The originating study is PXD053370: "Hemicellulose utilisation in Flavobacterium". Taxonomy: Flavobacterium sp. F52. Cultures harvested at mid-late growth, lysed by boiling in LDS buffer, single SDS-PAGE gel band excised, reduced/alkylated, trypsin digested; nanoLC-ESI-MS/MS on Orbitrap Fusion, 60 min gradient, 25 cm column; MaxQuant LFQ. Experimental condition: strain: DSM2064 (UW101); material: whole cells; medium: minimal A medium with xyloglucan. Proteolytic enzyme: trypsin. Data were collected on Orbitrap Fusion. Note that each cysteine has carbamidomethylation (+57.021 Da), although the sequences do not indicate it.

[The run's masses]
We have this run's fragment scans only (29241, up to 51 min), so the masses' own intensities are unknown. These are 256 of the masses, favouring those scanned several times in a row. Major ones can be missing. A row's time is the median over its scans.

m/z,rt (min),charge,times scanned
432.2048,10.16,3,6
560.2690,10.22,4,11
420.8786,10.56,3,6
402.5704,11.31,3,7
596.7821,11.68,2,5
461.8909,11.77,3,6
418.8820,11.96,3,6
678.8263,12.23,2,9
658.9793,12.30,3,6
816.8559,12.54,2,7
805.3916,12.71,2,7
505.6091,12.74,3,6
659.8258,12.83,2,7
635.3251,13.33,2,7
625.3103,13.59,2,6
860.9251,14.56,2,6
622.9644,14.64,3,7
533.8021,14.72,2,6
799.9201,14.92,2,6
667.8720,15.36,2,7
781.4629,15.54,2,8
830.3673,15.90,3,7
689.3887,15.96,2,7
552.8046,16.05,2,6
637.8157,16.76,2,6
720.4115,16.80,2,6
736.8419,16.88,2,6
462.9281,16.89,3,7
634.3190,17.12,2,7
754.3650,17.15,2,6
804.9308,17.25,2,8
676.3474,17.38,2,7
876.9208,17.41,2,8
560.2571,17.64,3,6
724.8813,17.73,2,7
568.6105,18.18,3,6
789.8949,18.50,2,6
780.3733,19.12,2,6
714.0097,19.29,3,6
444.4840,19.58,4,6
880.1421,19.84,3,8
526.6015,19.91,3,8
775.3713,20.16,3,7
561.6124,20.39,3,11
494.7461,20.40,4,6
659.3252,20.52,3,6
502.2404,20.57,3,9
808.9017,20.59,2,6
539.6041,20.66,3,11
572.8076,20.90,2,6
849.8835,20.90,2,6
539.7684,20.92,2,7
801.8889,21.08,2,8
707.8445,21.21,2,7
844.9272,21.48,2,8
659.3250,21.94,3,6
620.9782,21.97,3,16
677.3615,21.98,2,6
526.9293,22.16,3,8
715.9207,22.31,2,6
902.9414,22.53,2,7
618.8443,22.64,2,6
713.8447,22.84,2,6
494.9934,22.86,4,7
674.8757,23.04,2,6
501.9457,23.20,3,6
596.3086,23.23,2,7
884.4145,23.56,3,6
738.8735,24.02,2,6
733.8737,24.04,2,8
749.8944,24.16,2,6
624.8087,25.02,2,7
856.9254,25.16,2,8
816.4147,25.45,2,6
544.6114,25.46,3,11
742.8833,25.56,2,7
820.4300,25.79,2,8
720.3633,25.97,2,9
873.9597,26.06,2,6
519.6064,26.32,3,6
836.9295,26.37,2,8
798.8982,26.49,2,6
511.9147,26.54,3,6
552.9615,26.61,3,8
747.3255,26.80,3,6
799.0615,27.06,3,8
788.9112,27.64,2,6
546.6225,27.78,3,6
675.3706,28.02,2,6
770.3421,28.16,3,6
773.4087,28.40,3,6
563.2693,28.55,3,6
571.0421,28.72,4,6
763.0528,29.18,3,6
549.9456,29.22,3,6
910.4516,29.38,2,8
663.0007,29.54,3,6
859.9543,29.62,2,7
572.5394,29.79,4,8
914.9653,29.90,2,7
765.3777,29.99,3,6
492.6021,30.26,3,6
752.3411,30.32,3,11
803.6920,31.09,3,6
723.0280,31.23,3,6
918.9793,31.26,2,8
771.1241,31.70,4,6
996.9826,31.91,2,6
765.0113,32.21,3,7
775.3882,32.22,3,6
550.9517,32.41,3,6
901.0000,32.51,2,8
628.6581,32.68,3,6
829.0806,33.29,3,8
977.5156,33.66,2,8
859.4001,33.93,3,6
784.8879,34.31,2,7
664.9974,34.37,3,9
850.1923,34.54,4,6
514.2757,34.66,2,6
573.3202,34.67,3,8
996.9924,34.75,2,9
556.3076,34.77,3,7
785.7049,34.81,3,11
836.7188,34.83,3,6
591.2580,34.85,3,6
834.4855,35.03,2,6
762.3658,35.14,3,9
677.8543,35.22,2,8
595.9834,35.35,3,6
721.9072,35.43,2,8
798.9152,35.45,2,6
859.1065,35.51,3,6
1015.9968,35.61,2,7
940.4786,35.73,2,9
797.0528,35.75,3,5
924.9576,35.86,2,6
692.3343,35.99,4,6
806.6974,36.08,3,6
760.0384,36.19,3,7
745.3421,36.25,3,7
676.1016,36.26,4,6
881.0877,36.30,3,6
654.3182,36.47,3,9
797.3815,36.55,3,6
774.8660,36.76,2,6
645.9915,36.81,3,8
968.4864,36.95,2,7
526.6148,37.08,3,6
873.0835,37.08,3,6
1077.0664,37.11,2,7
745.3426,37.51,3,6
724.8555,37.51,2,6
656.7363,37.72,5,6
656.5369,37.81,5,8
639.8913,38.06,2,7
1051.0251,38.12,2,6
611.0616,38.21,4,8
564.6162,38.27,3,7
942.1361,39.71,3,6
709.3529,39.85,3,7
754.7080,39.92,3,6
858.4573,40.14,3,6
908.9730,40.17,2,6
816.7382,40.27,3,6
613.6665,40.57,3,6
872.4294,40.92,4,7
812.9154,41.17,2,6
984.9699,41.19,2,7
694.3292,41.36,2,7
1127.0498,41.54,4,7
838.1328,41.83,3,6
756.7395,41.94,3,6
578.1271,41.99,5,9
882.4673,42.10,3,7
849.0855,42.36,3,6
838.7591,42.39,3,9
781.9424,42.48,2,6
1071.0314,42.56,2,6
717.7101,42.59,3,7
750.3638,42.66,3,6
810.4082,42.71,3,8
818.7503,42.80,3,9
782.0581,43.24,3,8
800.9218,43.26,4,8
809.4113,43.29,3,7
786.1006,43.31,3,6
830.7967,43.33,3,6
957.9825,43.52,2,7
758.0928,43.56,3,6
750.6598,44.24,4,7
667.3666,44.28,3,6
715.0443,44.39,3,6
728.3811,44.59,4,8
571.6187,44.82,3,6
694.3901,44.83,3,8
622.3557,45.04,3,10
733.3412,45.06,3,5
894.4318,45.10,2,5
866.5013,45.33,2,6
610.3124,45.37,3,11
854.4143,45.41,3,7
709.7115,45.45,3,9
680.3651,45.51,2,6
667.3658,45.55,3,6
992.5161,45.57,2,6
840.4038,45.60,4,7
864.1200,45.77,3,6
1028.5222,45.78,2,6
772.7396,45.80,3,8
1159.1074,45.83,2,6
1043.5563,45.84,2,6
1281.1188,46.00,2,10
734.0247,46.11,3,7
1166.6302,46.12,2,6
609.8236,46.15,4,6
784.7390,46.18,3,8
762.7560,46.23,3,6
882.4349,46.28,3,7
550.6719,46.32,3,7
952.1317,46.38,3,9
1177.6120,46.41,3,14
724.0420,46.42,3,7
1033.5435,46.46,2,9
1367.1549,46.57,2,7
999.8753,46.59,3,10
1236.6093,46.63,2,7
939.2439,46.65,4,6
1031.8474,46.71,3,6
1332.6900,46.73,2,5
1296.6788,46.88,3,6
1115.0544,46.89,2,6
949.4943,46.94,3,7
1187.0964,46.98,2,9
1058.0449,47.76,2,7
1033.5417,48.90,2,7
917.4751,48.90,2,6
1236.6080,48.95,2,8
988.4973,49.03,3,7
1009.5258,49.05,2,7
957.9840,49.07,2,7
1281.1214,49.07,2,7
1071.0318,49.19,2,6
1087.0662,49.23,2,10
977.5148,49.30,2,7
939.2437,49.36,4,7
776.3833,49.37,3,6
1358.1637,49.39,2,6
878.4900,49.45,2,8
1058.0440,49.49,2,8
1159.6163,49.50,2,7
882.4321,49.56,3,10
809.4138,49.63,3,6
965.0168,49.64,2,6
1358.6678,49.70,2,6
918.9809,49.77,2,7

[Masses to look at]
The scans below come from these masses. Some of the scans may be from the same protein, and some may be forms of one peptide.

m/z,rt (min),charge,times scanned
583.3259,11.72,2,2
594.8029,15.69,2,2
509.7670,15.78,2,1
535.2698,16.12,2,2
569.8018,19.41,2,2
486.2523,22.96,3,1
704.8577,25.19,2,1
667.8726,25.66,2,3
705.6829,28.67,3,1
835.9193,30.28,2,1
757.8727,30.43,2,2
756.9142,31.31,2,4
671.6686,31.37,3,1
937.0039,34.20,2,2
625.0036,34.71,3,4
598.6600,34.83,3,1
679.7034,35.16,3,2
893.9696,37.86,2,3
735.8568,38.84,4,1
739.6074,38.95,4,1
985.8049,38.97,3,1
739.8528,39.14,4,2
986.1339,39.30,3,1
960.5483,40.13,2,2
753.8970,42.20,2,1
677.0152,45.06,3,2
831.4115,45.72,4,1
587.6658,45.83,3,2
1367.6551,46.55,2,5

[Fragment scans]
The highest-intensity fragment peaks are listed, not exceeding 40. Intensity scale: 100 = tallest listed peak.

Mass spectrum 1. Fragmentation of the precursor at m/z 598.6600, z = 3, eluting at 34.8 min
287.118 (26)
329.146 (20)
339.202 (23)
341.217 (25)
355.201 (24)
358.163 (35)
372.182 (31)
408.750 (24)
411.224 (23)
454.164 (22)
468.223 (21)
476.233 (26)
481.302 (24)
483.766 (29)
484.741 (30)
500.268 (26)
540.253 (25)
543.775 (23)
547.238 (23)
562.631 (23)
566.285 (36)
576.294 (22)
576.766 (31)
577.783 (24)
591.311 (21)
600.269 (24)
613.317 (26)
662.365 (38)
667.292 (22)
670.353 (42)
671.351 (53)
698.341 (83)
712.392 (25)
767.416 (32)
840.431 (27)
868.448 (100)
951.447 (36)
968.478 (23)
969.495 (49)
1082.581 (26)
Proposed peptide: IEEVIQLTGLTPESHK
Confidence in the match: 0.90
Protein: Protein involved in gliding motility GldA (SAMN02927916_0414, A0ABY0L805, Flavobacterium anhuiense)
Fragment ions: 698.341 y6, 868.448 y8, 969.495 y9, 1082.581 y10, 662.365 y12^2, 712.392 b6, 767.416 y14-H2O^2, 341.217 VIQ internal, 358.163 EEV internal

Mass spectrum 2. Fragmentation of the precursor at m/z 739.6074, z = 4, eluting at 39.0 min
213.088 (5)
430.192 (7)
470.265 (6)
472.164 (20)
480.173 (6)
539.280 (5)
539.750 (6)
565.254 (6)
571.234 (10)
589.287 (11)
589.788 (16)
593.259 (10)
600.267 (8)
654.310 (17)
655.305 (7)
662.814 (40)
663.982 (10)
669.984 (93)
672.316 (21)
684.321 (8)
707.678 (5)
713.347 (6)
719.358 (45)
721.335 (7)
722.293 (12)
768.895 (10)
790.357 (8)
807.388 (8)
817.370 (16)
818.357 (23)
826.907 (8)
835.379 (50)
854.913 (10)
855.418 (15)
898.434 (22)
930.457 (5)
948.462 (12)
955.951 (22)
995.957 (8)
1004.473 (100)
Proposed peptide: ELINSDYIPDSGDVIFVNNHLCAHGR
Confidence in the match: 0.99
Fragment ions: 600.267 y5, 713.347 y6, 539.750 y9^2, 589.287 y10^2, 662.814 y11^2, 719.358 y12^2, 768.895 y13^2, 854.913 y15^2, 898.434 y16^2, 955.951 y17^2, 1004.473 y18^2, 669.984 y18^3, 707.678 y19^3, 672.316 b6, 835.379 b7, 948.462 b8, 995.957 y18-NH3^2, 539.280 b5-H2O, 654.310 b6-H2O, 817.370 b7-H2O, 818.357 b7-NH3, 930.457 b8-H2O, 807.388 a7, 213.088 PD internal, 430.192 INSD internal, 472.164 PDSGD internal, 480.173 NSDY internal, 571.234 PDSGDV internal, 855.418 y15^2 iso1

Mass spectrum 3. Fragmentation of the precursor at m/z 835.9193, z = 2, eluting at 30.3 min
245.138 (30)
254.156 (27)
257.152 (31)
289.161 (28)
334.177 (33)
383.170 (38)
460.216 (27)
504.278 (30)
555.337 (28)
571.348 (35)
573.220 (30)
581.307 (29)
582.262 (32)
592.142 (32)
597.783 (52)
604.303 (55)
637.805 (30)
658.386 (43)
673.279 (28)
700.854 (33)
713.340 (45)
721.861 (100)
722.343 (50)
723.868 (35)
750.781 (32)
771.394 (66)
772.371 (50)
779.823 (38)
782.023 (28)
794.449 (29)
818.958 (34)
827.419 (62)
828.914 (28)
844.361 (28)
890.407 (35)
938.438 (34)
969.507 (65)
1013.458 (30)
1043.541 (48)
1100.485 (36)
Proposed peptide: KDTLISYSMEEINK
Confidence in the match: 0.60
Fragment ions: 1013.458 y8, 1100.485 y9, 571.348 b5, 658.386 b6, 827.419 p-NH3^2

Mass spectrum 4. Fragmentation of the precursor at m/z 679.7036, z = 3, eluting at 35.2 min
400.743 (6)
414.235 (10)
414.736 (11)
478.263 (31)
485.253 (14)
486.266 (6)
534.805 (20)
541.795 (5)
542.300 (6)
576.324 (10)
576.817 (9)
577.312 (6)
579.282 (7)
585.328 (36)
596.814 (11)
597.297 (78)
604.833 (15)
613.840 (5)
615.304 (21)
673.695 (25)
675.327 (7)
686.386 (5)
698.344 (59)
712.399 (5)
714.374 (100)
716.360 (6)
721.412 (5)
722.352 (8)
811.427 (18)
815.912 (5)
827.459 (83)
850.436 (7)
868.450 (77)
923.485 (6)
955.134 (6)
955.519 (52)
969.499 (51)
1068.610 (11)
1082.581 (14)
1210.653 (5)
Relative to scan 1, the neutral mass is about 243.13 Da heavier. The peaks in common include scan 1's y6, y8, y9 and y10. Shifted by that mass: that scan's b6 to 955.519 (b8 here).
Proposed peptide: SRIEEVIQLTGLTPESHK
Confidence in the match: 0.99
Protein: Protein involved in gliding motility GldA (SAMN02927916_0414, A0ABY0L805, Flavobacterium anhuiense)
Fragment ions: 597.297 y5, 698.344 y6, 811.427 y7, 868.450 y8, 969.499 y9, 485.253 y9^2, 1082.581 y10, 541.795 y10^2, 486.266 b4, 615.304 b5, 714.374 b6, 827.459 b7, 414.235 b7^2, 955.519 b8, 478.263 b8^2, 1068.610 b9, 534.805 b9^2, 585.328 b10^2, 613.840 b11^2, 579.282 y5-H2O, 850.436 y8-H2O, 596.814 y11-H2O^2, 576.324 b10-H2O^2, 576.817 b10-NH3^2, 604.833 b11-H2O^2, 712.399 b13-NH3^2, 686.386 a6, 673.695 p-H2O^3, 414.736 b7^2 iso1, 542.300 y10^2 iso1

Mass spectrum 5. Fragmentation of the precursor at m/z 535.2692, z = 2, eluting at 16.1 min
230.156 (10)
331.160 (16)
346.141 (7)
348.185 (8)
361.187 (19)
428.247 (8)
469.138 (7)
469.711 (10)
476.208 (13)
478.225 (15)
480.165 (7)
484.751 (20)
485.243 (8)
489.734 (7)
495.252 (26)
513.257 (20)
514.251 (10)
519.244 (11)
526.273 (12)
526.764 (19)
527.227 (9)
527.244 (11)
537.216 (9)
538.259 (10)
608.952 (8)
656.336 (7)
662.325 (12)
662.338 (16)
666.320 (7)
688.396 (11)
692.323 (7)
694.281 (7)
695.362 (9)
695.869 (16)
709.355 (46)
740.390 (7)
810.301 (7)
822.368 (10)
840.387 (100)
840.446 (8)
Proposed peptide: TKMDVFNSK
Confidence in the match: 0.99
Fragment ions: 348.185 y3, 495.252 y4, 709.355 y6, 840.387 y7, 361.187 b3, 476.208 b4, 331.160 y3-NH3, 478.225 y4-NH3, 692.323 y6-NH3, 822.368 y7-H2O, 346.141 MDV internal

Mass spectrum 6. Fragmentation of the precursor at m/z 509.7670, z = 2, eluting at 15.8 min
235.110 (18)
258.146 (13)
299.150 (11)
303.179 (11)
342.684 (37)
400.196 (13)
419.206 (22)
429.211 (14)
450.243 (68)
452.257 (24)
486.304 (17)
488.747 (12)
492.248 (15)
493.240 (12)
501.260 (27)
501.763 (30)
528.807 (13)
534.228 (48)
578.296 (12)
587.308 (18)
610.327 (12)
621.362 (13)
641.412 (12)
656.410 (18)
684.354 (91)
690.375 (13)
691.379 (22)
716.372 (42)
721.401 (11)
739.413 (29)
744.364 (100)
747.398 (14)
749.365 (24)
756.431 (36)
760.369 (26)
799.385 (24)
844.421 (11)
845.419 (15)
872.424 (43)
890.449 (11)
Proposed peptide: DFDRPLQK
Confidence in the match: 0.98
Fragment ions: 641.412 y5, 756.431 y6, 452.257 y7^2, 534.228 b4, 744.364 b6, 872.424 b7, 258.146 y2-NH3, 739.413 y6-NH3, 235.110 a2, 716.372 a6, 501.260 p-NH3^2, 419.206 FDR internal, 501.763 p-NH3^2 iso1

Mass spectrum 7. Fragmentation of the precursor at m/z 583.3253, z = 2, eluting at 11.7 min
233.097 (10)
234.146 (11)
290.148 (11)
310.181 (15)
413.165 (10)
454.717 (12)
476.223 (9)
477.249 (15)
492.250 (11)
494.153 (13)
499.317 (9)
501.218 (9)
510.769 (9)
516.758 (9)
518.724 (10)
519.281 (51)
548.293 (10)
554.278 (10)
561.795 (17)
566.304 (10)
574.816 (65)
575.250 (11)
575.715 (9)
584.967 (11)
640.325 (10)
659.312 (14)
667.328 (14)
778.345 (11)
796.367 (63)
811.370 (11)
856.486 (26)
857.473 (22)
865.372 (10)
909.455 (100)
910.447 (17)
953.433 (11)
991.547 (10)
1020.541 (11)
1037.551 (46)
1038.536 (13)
Proposed peptide: KKIEEEVYK
Confidence in the match: 0.99
Protein: BatD domain containing protein (NU08_1704, A0A444W104, Flavobacterium anhuiense)
Fragment ions: 310.181 y2, 667.328 y5, 796.367 y6, 909.455 y7, 1037.551 y8, 519.281 y8^2, 499.317 b4, 856.486 b7, 1020.541 y8-NH3, 510.769 y8-NH3^2, 574.816 p-NH3^2, 501.218 IEEE internal

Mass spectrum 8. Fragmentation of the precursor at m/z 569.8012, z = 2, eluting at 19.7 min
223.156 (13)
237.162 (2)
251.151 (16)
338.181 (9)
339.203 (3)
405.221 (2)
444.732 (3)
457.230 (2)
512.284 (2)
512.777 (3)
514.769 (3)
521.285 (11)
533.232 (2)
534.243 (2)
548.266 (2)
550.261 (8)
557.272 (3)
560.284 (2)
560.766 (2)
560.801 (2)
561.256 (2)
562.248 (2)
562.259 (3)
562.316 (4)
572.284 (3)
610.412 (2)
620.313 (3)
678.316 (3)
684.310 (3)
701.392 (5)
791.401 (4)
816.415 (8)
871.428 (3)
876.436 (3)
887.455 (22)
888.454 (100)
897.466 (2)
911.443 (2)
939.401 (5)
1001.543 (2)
Proposed peptide: HLPIQPDYR
Confidence in the match: 0.99
Protein: Bifunctional protein PyrR (pyrR_2, A0A444W5I7, Flavobacterium anhuiense)
Fragment ions: 338.181 y2, 550.261 y4, 678.316 y5, 791.401 y6, 888.454 y7, 444.732 y7^2, 1001.543 y8, 251.151 b2, 533.232 y4-NH3, 871.428 y7-NH3, 223.156 a2, 560.801 p-H2O^2, 339.203 PIQ internal

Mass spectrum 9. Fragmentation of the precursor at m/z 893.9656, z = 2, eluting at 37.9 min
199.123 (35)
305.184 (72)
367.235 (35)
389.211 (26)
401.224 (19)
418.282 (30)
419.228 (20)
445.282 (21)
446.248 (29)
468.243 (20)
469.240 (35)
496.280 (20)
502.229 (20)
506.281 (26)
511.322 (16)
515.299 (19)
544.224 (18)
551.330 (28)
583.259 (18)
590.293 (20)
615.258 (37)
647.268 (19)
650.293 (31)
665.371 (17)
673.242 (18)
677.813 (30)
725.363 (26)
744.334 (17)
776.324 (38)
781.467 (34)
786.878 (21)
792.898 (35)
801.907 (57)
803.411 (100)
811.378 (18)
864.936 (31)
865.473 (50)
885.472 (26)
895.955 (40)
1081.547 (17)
Proposed peptide: AIFLNFGDKEALYASK
Confidence in the match: 0.90
Fragment ions: 305.184 y3, 468.243 y4, 1081.547 y10, 801.907 y14^2, 445.282 b4, 446.248 y8-H2O^2, 792.898 y14-H2O^2, 419.228 ALYA internal

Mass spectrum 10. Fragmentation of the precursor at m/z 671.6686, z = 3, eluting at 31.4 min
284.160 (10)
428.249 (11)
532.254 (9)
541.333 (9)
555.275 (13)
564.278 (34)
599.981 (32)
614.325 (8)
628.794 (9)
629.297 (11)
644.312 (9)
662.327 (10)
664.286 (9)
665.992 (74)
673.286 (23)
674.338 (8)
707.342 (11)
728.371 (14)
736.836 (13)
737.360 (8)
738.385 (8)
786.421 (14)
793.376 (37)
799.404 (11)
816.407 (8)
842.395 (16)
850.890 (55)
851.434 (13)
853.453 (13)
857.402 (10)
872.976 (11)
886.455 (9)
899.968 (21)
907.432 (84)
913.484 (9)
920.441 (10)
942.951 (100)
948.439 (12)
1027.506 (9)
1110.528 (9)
Proposed peptide: KAIDLSEEERDYFLER
Confidence in the match: 0.99
Fragment ions: 842.395 y6, 564.278 y8^2, 628.794 y9^2, 736.836 y11^2, 793.376 y12^2, 850.890 y13^2, 907.432 y14^2, 942.951 y15^2, 428.249 b4, 541.333 b5, 886.455 b8, 1110.528 y8-NH3, 555.275 y8-H2O^2, 665.992 p-NH3^3, 629.297 y9^2 iso1

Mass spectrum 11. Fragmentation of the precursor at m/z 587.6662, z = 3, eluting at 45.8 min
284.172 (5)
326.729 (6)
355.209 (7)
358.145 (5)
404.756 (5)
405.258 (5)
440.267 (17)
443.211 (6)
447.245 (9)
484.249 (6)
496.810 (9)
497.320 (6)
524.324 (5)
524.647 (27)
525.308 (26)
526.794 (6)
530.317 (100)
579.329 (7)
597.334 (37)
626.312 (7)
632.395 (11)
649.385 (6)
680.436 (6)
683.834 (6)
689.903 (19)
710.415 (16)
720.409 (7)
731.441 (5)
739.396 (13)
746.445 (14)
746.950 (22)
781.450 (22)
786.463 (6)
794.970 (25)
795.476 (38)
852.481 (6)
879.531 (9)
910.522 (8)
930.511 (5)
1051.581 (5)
Proposed peptide: GDPLDKIIQAILEAHK
Confidence in the match: 0.99
Fragment ions: 284.172 y2, 355.209 y3, 484.249 y4, 597.334 y5, 710.415 y6, 781.450 y7, 632.395 y11^2, 689.903 y12^2, 746.445 y13^2, 794.970 y14^2, 530.317 y14^3, 626.312 b6, 739.396 b7, 852.481 b8, 1051.581 b10, 579.329 y5-H2O, 786.463 y14-NH3^2, 680.436 PLDKII internal, 746.950 y13^2 iso1, 795.476 y14^2 iso1

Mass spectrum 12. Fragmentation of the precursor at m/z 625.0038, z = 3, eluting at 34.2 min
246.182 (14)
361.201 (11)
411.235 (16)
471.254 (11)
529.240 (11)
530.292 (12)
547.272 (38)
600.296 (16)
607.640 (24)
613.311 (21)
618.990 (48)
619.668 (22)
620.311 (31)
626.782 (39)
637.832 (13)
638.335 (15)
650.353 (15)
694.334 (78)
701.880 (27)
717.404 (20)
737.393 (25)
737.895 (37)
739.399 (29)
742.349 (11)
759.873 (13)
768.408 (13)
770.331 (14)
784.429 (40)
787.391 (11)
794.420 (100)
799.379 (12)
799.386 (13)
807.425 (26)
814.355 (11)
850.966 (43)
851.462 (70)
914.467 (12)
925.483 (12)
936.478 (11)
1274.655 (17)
Proposed peptide: ATINAKPQLEIFADDVK
Confidence in the match: 0.99
Protein: FeS assembly protein SufD (NU08_0779, A0A444W2K3, Flavobacterium anhuiense)
Fragment ions: 246.182 y2, 361.201 y3, 547.272 y5, 694.334 y6, 807.425 y7, 936.478 y8, 1274.655 y11, 637.832 y11^2, 701.880 y12^2, 737.393 y13^2, 794.420 y14^2, 850.966 y15^2, 471.254 b5, 411.235 NAKP internal, 638.335 y11^2 iso1, 737.895 y13^2 iso1, 851.462 y15^2 iso1

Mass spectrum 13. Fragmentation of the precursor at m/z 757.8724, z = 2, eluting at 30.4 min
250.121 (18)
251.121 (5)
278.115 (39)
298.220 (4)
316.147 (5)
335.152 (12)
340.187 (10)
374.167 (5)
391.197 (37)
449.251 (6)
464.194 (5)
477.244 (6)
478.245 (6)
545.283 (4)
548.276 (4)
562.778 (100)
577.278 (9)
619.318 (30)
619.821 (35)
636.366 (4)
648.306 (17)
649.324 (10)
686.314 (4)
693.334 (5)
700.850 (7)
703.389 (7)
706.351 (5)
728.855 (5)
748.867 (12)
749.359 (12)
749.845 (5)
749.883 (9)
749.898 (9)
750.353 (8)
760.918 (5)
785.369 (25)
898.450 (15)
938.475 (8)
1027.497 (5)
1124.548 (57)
Proposed peptide: NYLPELHAIECR
Confidence in the match: 0.99
Fragment ions: 335.152 y2, 464.194 y3, 577.278 y4, 648.306 y5, 785.369 y6, 898.450 y7, 1027.497 y8, 1124.548 y9, 562.778 y9^2, 619.318 y10^2, 700.850 y11^2, 278.115 b2, 391.197 b3, 938.475 b8, 374.167 b3-NH3, 250.121 a2, 748.867 p-H2O^2, 749.359 p-NH3^2, 340.187 LPE internal, 477.244 PELH internal, 619.821 y10^2 iso1

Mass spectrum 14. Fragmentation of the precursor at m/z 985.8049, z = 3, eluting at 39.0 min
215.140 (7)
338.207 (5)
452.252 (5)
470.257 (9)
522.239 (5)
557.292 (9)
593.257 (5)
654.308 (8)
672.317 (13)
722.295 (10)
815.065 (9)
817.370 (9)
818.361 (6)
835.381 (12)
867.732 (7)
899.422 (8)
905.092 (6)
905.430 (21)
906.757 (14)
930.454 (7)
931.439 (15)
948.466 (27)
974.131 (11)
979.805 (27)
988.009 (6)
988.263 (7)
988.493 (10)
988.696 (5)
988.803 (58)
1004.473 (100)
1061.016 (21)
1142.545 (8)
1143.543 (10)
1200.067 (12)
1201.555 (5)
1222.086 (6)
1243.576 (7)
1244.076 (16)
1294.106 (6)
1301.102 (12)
Same neutral mass as scan 2, at another charge and at about the same time. Shared peaks include scan 2's b6, b7, b8 and y18^2.
Proposed peptide: ELINSDYIPDSGDVIFVNNHLCAHGR
Confidence in the match: 0.60
Fragment ions: 1004.473 y18^2, 1061.016 y19^2, 1142.545 y20^2, 1200.067 y21^2, 1243.576 y22^2, 905.092 y24^3, 470.257 b4, 557.292 b5, 672.317 b6, 835.381 b7, 948.466 b8, 1294.106 b23^2, 338.207 b3-H2O, 452.252 b4-H2O, 654.308 b6-H2O, 817.370 b7-H2O, 818.361 b7-NH3, 930.454 b8-H2O, 931.439 b8-NH3, 215.140 a2, 979.805 p-H2O^3, 1244.076 y22^2 iso1

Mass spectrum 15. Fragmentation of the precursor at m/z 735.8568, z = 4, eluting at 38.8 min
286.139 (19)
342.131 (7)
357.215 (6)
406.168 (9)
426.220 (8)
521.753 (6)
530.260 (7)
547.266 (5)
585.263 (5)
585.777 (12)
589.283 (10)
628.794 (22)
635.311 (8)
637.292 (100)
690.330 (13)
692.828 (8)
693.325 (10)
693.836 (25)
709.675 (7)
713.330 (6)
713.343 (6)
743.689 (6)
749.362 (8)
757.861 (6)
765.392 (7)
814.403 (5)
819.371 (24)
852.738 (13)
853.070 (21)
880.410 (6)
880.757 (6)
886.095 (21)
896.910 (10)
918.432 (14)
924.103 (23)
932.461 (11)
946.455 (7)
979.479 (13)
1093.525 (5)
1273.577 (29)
Proposed peptide: GIDVDNVTHVVNYQLPDEIETYNHR
Confidence in the match: 0.99
Protein: RNA helicase (NU08_3652, A0A444VUI3, Flavobacterium anhuiense)
Fragment ions: 426.220 y3, 589.283 y4, 690.330 y5, 819.371 y6, 932.461 y7, 1273.577 y10, 637.292 y10^2, 693.836 y11^2, 757.861 y12^2, 709.675 y17^3, 852.738 y21^3, 924.103 y23^3, 693.325 y23^4, 286.139 b3, 713.343 b7, 342.131 PDE internal, 406.168 NYQ internal, 853.070 y21^3 iso1

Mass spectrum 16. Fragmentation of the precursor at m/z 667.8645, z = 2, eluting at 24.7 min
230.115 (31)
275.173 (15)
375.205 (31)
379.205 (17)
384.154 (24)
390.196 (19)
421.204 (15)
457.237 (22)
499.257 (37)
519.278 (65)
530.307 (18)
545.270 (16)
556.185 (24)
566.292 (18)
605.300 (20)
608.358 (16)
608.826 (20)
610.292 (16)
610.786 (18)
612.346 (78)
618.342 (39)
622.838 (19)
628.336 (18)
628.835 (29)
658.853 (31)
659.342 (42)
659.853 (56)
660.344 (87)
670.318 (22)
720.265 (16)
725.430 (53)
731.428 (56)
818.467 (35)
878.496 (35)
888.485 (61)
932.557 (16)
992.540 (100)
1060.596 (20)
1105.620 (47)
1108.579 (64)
Proposed peptide: TQINFIVEDKK
Confidence in the match: 0.99
Protein: Bifunctional protein PyrR (pyrR_2, A0A444W5I7, Flavobacterium anhuiense)
Fragment ions: 519.278 y4, 618.342 y5, 731.428 y6, 878.496 y7, 992.540 y8, 1105.620 y9, 230.115 b2, 457.237 b4, 608.826 y10-NH3^2, 658.853 p-H2O^2
Probably co-isolated: EVGYYIIGHASK (2+, m/z 668.85): 499.257 y5, 612.346 y6, 725.430 y7, 888.485 y8, 1108.579 y10

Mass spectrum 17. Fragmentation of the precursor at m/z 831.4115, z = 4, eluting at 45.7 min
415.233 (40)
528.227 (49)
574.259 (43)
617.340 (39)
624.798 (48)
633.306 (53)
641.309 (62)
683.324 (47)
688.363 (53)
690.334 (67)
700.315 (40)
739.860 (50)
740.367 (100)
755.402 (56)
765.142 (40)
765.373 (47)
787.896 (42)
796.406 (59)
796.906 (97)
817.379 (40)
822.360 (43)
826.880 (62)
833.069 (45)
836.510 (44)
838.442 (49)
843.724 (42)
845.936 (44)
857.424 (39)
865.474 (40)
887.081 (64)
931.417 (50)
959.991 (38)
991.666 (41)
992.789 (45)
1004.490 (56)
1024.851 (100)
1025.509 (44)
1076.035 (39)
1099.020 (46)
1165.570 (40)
Proposed peptide: SYPSIDDLLADDVDLVIVNTPVGTHYEYAK
Confidence in the match: 0.90
Fragment ions: 633.306 y11^2, 690.334 y12^2, 739.860 y13^2, 796.406 y14^2, 845.936 y15^2, 959.991 y17^2, 1024.851 y28^3, 1004.490 b9, 624.798 y11-NH3^2, 787.896 y14-NH3^2, 528.227 PSIDD internal, 641.309 PSIDDL internal, 796.906 y14^2 iso1

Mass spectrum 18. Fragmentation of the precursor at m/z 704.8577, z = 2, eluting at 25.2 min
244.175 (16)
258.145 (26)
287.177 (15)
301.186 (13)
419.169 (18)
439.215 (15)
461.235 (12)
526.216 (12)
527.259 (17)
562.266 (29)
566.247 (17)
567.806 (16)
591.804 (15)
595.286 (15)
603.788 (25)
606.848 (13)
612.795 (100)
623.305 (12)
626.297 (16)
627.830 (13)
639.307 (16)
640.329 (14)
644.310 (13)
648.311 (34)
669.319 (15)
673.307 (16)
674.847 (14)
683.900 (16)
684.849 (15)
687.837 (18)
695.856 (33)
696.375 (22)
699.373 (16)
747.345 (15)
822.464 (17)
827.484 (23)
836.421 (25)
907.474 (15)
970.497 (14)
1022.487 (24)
Proposed peptide: LATTDAHFLYEK
Confidence in the match: 0.99
Protein: N-acetyltransferase GCN5 (NU08_0975, A0A444W2R4, Flavobacterium anhuiense)
Fragment ions: 439.215 y3, 699.373 y5, 836.421 y6, 907.474 y7, 1022.487 y8, 562.266 y9^2, 612.795 y10^2, 648.311 y11^2, 970.497 b9, 258.145 y2-H2O, 603.788 y10-H2O^2, 639.307 y11-H2O^2, 695.856 p-H2O^2

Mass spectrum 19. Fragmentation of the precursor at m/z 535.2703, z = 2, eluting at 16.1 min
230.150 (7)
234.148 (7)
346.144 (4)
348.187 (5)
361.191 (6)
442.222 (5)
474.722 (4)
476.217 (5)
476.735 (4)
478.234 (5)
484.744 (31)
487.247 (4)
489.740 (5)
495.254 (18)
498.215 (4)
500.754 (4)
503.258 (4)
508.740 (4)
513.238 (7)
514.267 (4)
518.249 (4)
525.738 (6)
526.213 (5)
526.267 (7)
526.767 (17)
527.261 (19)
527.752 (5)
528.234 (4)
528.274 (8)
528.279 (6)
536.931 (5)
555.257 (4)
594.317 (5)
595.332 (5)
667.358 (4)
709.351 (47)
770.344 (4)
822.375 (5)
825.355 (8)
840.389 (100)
Same precursor as scan 5 and at about the same time. Shared peaks include that scan's b3, b4, y3, y4, y6 and y7.
Proposed peptide: TKMDVFNSK
Confidence in the match: 0.99
Fragment ions: 234.148 y2, 348.187 y3, 495.254 y4, 594.317 y5, 709.351 y6, 840.389 y7, 484.744 y8^2, 230.150 b2, 361.191 b3, 476.217 b4, 478.234 y4-NH3, 822.375 y7-H2O, 526.267 p-H2O^2, 526.767 p-NH3^2, 346.144 MDV internal

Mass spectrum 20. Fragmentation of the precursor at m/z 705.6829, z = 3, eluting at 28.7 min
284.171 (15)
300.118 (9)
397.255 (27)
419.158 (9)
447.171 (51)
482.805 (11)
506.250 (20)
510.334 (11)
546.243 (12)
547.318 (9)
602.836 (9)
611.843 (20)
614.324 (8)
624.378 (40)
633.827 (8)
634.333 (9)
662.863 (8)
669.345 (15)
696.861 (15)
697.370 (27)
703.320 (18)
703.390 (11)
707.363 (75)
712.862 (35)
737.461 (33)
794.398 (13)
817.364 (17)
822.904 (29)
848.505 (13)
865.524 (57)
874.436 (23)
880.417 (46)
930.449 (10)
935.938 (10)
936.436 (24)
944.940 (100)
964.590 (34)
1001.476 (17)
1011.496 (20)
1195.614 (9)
Proposed peptide: LIEDGYSAAALHGDLSQAQR
Confidence in the match: 0.99
Protein: RNA helicase (NU08_3652, A0A444VUI3, Flavobacterium anhuiense)
Fragment ions: 874.436 y8, 1011.496 y9, 506.250 y9^2, 1195.614 y11, 633.827 y12^2, 669.345 y13^2, 712.862 y14^2, 794.398 y15^2, 822.904 y16^2, 880.417 y17^2, 944.940 y18^2, 1001.476 y19^2, 935.938 y18-H2O^2, 936.436 y18-NH3^2, 634.333 y12^2 iso1

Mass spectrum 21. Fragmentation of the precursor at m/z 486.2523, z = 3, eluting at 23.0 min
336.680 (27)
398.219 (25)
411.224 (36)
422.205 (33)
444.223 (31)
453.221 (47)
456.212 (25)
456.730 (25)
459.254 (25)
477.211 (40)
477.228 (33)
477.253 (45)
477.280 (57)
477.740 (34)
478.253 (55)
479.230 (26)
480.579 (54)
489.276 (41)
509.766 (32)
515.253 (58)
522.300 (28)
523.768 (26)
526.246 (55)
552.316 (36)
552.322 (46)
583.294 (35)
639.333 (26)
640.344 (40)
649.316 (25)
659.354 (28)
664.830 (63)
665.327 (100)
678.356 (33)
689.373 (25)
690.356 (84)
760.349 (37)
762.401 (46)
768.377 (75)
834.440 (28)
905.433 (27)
Proposed peptide: KYFLHEIDTYK
Confidence in the match: 0.99
Protein: FeS assembly protein SufD (NU08_0779, A0A444W2K3, Flavobacterium anhuiense)
Fragment ions: 411.224 y3, 526.246 y4, 639.333 y5, 768.377 y6, 905.433 y7, 453.221 y7^2, 509.766 y8^2, 583.294 y9^2, 664.830 y10^2, 552.316 b4, 689.373 b5, 523.768 b8^2, 444.223 y7-H2O^2, 422.205 b3-NH3, 336.680 b5-NH3^2, 515.253 b8-NH3^2, 480.579 p-NH3^3, 398.219 FLH internal, 665.327 y10^2 iso1

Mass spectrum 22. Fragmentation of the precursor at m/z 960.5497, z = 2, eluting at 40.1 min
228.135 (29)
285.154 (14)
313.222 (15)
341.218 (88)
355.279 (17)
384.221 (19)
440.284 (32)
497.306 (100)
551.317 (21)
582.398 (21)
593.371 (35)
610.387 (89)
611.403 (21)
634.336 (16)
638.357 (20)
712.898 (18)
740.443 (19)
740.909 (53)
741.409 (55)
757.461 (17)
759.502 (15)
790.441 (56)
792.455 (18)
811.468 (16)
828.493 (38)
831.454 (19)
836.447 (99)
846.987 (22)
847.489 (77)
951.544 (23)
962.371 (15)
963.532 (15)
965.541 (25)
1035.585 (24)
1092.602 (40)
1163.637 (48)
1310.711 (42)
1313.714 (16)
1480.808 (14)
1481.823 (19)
Proposed peptide: NLLVGIFAGAKPTSGYAIK
Confidence in the match: 0.99
Fragment ions: 551.317 y5, 638.357 y6, 836.447 y8, 1035.585 y10, 1092.602 y11, 1163.637 y12, 1310.711 y13, 1480.808 y15, 740.909 y15^2, 790.441 y16^2, 846.987 y17^2, 228.135 b2, 341.218 b3, 440.284 b4, 497.306 b5, 610.387 b6, 757.461 b7, 828.493 b8, 593.371 b6-NH3, 740.443 b7-NH3, 811.468 b8-NH3, 313.222 a3, 582.398 a6, 951.544 p-H2O^2, 741.409 y15^2 iso1, 1481.823 y15 iso1

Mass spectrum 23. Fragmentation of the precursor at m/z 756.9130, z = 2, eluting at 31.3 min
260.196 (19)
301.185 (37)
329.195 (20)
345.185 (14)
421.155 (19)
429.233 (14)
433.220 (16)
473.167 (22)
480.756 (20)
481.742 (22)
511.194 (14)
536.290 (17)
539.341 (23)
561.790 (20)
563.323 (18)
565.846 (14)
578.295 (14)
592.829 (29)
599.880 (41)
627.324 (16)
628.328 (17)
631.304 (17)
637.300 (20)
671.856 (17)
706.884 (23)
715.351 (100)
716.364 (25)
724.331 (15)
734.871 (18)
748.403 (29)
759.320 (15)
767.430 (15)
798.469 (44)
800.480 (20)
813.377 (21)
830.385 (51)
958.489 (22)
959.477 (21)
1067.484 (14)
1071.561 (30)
Proposed peptide: GLSALLKDPENDIK
Confidence in the match: 0.85
Runners-up: GLSAILKDPENDIK - 0.15
Leucine and isoleucine cannot be told apart here.
Protein: ParB-like partition protein (NU08_4258, A0A444VSX4, Flavobacterium anhuiense)
Fragment ions (best match): 260.196 y2, 715.351 y6, 830.385 y7, 958.489 y8, 1071.561 y9, 536.290 y9^2, 592.829 y10^2, 671.856 y12^2, 798.469 b8, 627.324 b12^2, 813.377 y7-NH3, 748.403 p-NH3^2

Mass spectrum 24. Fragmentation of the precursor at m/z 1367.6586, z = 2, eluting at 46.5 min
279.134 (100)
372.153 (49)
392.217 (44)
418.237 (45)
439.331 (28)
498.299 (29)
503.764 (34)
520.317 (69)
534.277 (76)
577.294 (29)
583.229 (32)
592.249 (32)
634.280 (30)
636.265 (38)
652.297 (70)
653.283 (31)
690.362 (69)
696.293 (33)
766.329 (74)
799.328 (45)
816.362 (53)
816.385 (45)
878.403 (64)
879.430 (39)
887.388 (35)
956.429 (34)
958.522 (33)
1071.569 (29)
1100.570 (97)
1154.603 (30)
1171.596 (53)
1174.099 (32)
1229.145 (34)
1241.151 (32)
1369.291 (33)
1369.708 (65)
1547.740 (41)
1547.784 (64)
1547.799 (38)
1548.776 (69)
Proposed peptide: unknown

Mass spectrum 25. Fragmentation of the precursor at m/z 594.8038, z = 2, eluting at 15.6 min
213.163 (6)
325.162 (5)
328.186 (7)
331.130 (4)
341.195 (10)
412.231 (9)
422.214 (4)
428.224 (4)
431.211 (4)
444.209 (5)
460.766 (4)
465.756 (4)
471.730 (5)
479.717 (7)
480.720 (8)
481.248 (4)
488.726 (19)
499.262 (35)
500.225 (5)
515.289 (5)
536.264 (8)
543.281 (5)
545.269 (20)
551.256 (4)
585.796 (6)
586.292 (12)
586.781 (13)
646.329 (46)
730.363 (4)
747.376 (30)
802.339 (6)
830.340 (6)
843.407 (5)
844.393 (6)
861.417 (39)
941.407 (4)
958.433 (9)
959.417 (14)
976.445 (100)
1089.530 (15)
Proposed peptide: VLDNTFSAGHK
Confidence in the match: 0.99
Protein: Elongation factor P (efp, A0A1G5FXX1, Flavobacterium anhuiense)
Fragment ions: 341.195 y3, 412.231 y4, 499.262 y5, 646.329 y6, 747.376 y7, 861.417 y8, 431.211 y8^2, 976.445 y9, 488.726 y9^2, 1089.530 y10, 545.269 y10^2, 213.163 b2, 328.186 b3, 543.281 b5, 481.248 y5-H2O, 843.407 y8-H2O, 844.393 y8-NH3, 422.214 y8-H2O^2, 958.433 y9-H2O, 959.417 y9-NH3, 479.717 y9-H2O^2, 536.264 y10-H2O^2, 585.796 p-H2O^2, 586.292 p-NH3^2, 444.209 LDNT internal

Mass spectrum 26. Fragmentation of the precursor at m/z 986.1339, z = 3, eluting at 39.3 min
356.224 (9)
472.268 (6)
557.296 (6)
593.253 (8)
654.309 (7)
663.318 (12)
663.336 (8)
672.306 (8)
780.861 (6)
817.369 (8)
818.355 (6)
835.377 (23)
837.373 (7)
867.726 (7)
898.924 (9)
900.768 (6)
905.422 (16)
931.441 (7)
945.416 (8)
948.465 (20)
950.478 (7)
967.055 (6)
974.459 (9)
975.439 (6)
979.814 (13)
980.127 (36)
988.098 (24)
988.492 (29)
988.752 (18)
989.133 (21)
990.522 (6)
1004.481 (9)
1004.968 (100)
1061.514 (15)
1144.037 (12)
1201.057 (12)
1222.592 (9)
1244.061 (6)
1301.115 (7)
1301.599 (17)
Proposed peptide: ELINSDYIPDSGDVIFVNN(+0.98)HLCAHGR
Confidence in the match: 0.45
Runners-up: ELINSDYIPDSGDVIFVN(+0.98)NHLCAHGR - 0.35
The fragments leave the site open.
Fragment ions (best match): 663.318 y11^2, 898.924 y16^2, 1004.968 y18^2, 1061.514 y19^2, 1244.061 y22^2, 1301.115 y23^2, 867.726 y23^3, 905.422 y24^3, 356.224 b3, 557.296 b5, 835.377 b7, 948.465 b8, 654.309 b6-H2O, 817.369 b7-H2O, 818.355 b7-NH3, 931.441 b8-NH3, 980.127 p-H2O^3

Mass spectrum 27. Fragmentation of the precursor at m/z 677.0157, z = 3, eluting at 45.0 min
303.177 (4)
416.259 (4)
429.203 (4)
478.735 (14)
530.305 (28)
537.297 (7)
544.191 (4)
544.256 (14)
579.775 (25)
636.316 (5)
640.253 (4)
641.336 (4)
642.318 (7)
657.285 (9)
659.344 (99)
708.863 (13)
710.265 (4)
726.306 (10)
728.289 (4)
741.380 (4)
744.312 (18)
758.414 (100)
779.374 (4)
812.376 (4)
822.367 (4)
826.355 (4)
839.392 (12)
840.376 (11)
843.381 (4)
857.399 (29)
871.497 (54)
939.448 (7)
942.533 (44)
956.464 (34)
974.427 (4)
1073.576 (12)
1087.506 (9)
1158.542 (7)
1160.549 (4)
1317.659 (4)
Proposed peptide: IANDNESLVMALVENIQR
Confidence in the match: 0.99
Protein: ParB-like partition protein (NU08_4258, A0A444VSX4, Flavobacterium anhuiense)
Fragment ions: 303.177 y2, 416.259 y3, 530.305 y4, 659.344 y5, 758.414 y6, 871.497 y7, 942.533 y8, 1073.576 y9, 537.297 y9^2, 657.285 b6, 744.312 b7, 857.399 b8, 956.464 b9, 1087.506 b10, 1158.542 b11, 641.336 y5-H2O, 642.318 y5-NH3, 741.380 y6-NH3, 640.253 b6-NH3, 726.306 b7-H2O, 839.392 b8-H2O, 840.376 b8-NH3, 939.448 b9-NH3

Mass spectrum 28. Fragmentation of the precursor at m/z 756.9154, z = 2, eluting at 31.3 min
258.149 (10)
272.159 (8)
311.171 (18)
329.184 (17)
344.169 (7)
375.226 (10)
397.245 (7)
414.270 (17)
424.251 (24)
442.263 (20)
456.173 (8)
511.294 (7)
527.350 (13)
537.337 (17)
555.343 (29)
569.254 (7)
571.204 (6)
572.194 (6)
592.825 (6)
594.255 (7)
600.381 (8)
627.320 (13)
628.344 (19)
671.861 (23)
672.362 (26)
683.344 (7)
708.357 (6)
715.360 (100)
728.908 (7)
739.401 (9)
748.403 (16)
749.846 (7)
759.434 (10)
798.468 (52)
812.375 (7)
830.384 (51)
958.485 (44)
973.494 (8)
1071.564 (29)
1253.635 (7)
Same precursor as scan 23 and at about the same time. Shared peaks include scan 23's b8, b12^2, y6, y7, y8, y9, y10^2 and y12^2.
Proposed peptide: GLSALLKDPENDIK
Confidence in the match: 0.85
Runners-up: GLSAILKDPENDIK - 0.15
Leucine and isoleucine cannot be told apart here.
Protein: ParB-like partition protein (NU08_4258, A0A444VSX4, Flavobacterium anhuiense)
Fragment ions (best match): 375.226 y3, 715.360 y6, 830.384 y7, 958.485 y8, 1071.564 y9, 592.825 y10^2, 628.344 y11^2, 671.861 y12^2, 258.149 b3, 329.184 b4, 442.263 b5, 555.343 b6, 798.468 b8, 1253.635 b12, 627.320 b12^2, 812.375 y7-H2O, 311.171 b4-H2O, 424.251 b5-H2O, 537.337 b6-H2O, 414.270 a5, 527.350 a6, 748.403 p-NH3^2, 272.159 LSA internal, 456.173 DPEN internal, 569.254 PENDI internal, 672.362 y12^2 iso1

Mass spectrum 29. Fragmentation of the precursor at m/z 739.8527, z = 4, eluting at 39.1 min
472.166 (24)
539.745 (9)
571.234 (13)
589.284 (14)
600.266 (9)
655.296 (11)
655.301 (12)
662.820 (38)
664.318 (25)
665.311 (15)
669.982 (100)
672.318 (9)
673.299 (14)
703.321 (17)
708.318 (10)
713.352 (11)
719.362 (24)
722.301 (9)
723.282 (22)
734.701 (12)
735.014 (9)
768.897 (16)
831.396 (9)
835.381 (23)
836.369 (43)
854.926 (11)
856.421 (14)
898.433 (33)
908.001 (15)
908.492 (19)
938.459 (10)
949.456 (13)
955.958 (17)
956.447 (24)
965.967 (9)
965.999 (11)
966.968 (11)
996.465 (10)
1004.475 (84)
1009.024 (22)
Relative to scan 2, this peptide measures about 0.98 Da heavier. The peaks in common include that scan's y11^2, y12^2, y13^2, y15^2, y16^2, y17^2, y18^2 and y18^3. Shifted by that mass: that scan's b6 to 673.299, b7 to 836.369, b8 to 949.456.
Proposed peptide: ELIN(+0.98)SDYIPDSGDVIFVNNHLCAHGR
Confidence in the match: 0.60
Runners-up: ELINSDYIPDSGDVIFVNNHLCAHGR at M+1 - 0.30
Deamidation and a 13C precursor both add about 1 Da.
Fragment ions (best match): 600.266 y5, 713.352 y6, 539.745 y9^2, 589.284 y10^2, 662.820 y11^2, 719.362 y12^2, 768.897 y13^2, 854.926 y15^2, 898.433 y16^2, 955.958 y17^2, 1004.475 y18^2, 669.982 y18^3, 673.299 b6, 836.369 b7, 949.456 b8, 655.296 b6-H2O, 472.166 PDSGD internal, 571.234 PDSGDV internal

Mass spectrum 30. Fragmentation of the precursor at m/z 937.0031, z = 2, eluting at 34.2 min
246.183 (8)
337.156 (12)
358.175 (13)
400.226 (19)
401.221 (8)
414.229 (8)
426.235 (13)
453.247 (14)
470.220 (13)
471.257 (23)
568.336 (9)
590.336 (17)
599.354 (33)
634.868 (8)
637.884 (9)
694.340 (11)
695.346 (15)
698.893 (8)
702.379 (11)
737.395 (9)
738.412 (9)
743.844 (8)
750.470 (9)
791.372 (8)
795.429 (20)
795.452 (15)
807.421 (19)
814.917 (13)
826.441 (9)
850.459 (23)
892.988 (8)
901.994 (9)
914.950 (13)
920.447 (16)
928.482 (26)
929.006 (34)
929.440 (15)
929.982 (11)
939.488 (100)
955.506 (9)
Same neutral mass as scan 12, at another charge and at about the same time. Shared peaks include that scan's b5, y2, y6, y7 and y13^2.
Proposed peptide: ATINAKPQLEIFADDVK
Confidence in the match: 0.90
Protein: FeS assembly protein SufD (NU08_0779, A0A444W2K3, Flavobacterium anhuiense)
Fragment ions: 246.183 y2, 694.340 y6, 807.421 y7, 737.395 y13^2, 400.226 b4, 471.257 b5, 599.354 b6, 590.336 b11^2, 892.988 y16-NH3^2, 453.247 b5-H2O, 928.482 p-NH3^2

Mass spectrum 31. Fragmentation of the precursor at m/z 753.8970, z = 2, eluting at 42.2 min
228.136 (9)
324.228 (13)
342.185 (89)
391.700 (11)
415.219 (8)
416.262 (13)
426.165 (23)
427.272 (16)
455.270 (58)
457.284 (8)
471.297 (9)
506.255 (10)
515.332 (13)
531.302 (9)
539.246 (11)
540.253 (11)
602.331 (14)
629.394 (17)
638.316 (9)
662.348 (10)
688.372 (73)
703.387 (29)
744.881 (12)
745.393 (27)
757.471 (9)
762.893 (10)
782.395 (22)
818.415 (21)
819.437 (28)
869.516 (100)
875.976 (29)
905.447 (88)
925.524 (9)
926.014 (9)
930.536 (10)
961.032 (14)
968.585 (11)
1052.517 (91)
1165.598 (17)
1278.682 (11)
Proposed peptide: MPLLFSDGMVLQR
Confidence in the match: 0.75
Runners-up: MPLIFSDGMVLQR - 0.15
Leucine and isoleucine cannot be told apart here.
Protein: Glycosyl hydrolases family 2, sugar binding domain (BB050_01796, A0AAC9D3K8, Flavobacterium anhuiense)
Fragment ions (best match): 416.262 y3, 515.332 y4, 703.387 y6, 818.415 y7, 905.447 y8, 1052.517 y9, 1165.598 y10, 1278.682 y11, 688.372 y12^2, 342.185 b3, 455.270 b4, 602.331 b5, 427.272 a4, 744.881 p-H2O^2, 324.228 PLL internal, 471.297 PLLF internal

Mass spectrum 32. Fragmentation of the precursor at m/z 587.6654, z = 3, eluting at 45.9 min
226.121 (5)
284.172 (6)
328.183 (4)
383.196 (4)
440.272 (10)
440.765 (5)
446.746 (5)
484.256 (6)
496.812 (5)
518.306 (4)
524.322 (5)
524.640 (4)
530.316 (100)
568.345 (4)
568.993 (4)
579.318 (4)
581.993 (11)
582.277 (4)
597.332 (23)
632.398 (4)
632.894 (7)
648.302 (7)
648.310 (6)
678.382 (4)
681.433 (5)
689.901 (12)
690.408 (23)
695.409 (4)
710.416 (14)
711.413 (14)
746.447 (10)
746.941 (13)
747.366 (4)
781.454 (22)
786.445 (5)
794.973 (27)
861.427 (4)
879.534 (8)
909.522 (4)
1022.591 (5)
Same precursor as scan 11 and at about the same time. Shared peaks include scan 11's y5, y6, y7, y11^2, y12^2, y13^2, y14^2 and y14^3.
Proposed peptide: GDPLDKIIQAILEAHK
Confidence in the match: 0.99
Fragment ions: 284.172 y2, 484.256 y4, 597.332 y5, 710.416 y6, 781.454 y7, 909.522 y8, 1022.591 y9, 568.345 y10^2, 632.398 y11^2, 689.901 y12^2, 746.447 y13^2, 794.973 y14^2, 530.316 y14^3, 383.196 b4, 579.318 y5-H2O, 446.746 y8-NH3^2, 581.993 p-NH3^3

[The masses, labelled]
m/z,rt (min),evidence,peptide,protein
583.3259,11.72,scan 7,KKIEEEVYK,BatD domain containing protein (A0A444W104)
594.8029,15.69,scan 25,VLDNTFSAGHK,efp
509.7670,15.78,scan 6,DFDRPLQK,-
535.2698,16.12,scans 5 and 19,TKMDVFNSK,-
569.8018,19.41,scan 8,HLPIQPDYR,Bifunctional protein PyrR (A0A444W5I7)
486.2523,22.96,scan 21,KYFLHEIDTYK,FeS assembly protein SufD (A0A444W2K3)
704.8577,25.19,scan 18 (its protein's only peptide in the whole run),LATTDAHFLYEK,N-acetyltransferase GCN5 (A0A444W2R4) (rests on one peptide)
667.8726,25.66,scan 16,TQINFIVEDKK,Bifunctional protein PyrR (A0A444W5I7)
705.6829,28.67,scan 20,LIEDGYSAAALHGDLSQAQR,RNA helicase (A0A444VUI3)
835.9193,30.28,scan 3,KDTLISYSMEEINK (uncertain),-
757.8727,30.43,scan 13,NYLPELHAIECR,-
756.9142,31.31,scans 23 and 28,GLSALLKDPENDIK,ParB-like partition protein (A0A444VSX4)
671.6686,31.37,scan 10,KAIDLSEEERDYFLER,-
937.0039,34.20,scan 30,ATINAKPQLEIFADDVK,FeS assembly protein SufD (A0A444W2K3)
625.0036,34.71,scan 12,ATINAKPQLEIFADDVK,FeS assembly protein SufD (A0A444W2K3)
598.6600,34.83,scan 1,IEEVIQLTGLTPESHK,Protein involved in gliding motility GldA (A0ABY0L805)
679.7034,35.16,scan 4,SRIEEVIQLTGLTPESHK,Protein involved in gliding motility GldA (A0ABY0L805)
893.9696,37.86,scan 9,AIFLNFGDKEALYASK,-
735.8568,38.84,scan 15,GIDVDNVTHVVNYQLPDEIETYNHR,RNA helicase (A0A444VUI3)
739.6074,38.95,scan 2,ELINSDYIPDSGDVIFVNNHLCAHGR,-
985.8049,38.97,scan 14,ELINSDYIPDSGDVIFVNNHLCAHGR (uncertain),-
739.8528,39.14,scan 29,ELIN(+0.98)SDYIPDSGDVIFVNNHLCAHGR (uncertain),-
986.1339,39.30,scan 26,ELINSDYIPDSGDVIFVNN(+0.98)HLCAHGR (only a guess),-
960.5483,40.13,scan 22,NLLVGIFAGAKPTSGYAIK,-
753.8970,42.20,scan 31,MPLLFSDGMVLQR (I or L uncertain),"Glycosyl hydrolases family 2, sugar binding domain (A0AAC9D3K8)"
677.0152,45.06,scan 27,IANDNESLVMALVENIQR,ParB-like partition protein (A0A444VSX4)
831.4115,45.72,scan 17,SYPSIDDLLADDVDLVIVNTPVGTHYEYAK,-
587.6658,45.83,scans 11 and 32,GDPLDKIIQAILEAHK,-
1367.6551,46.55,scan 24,no label,-

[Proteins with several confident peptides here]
- Scans 1 and 4: 2 peptides of Protein involved in gliding motility GldA (SAMN02927916_0414, A0ABY0L805, Flavobacterium anhuiense). These scans cover residues 108-125 of its 298 residues.
- Scans 8 and 16: 2 peptides of Bifunctional protein PyrR (pyrR_2, A0A444W5I7, Flavobacterium anhuiense). These scans cover residues 88-98 and 141-149 of its 179 residues.
- Scans 12, 21 and 30: 2 peptides of FeS assembly protein SufD (NU08_0779, A0A444W2K3, Flavobacterium anhuiense). These scans cover residues 78-88 and 353-369 of its 438 residues.
- Scans 15 and 20: 2 peptides of RNA helicase (NU08_3652, A0A444VUI3, Flavobacterium anhuiense). These scans cover residues 262-281 and 305-329 of its 638 residues.
- Scans 23, 27 and 28: 2 peptides of ParB-like partition protein (NU08_4258, A0A444VSX4, Flavobacterium anhuiense). These scans cover residues 13-26 and 116-133 of its 300 residues.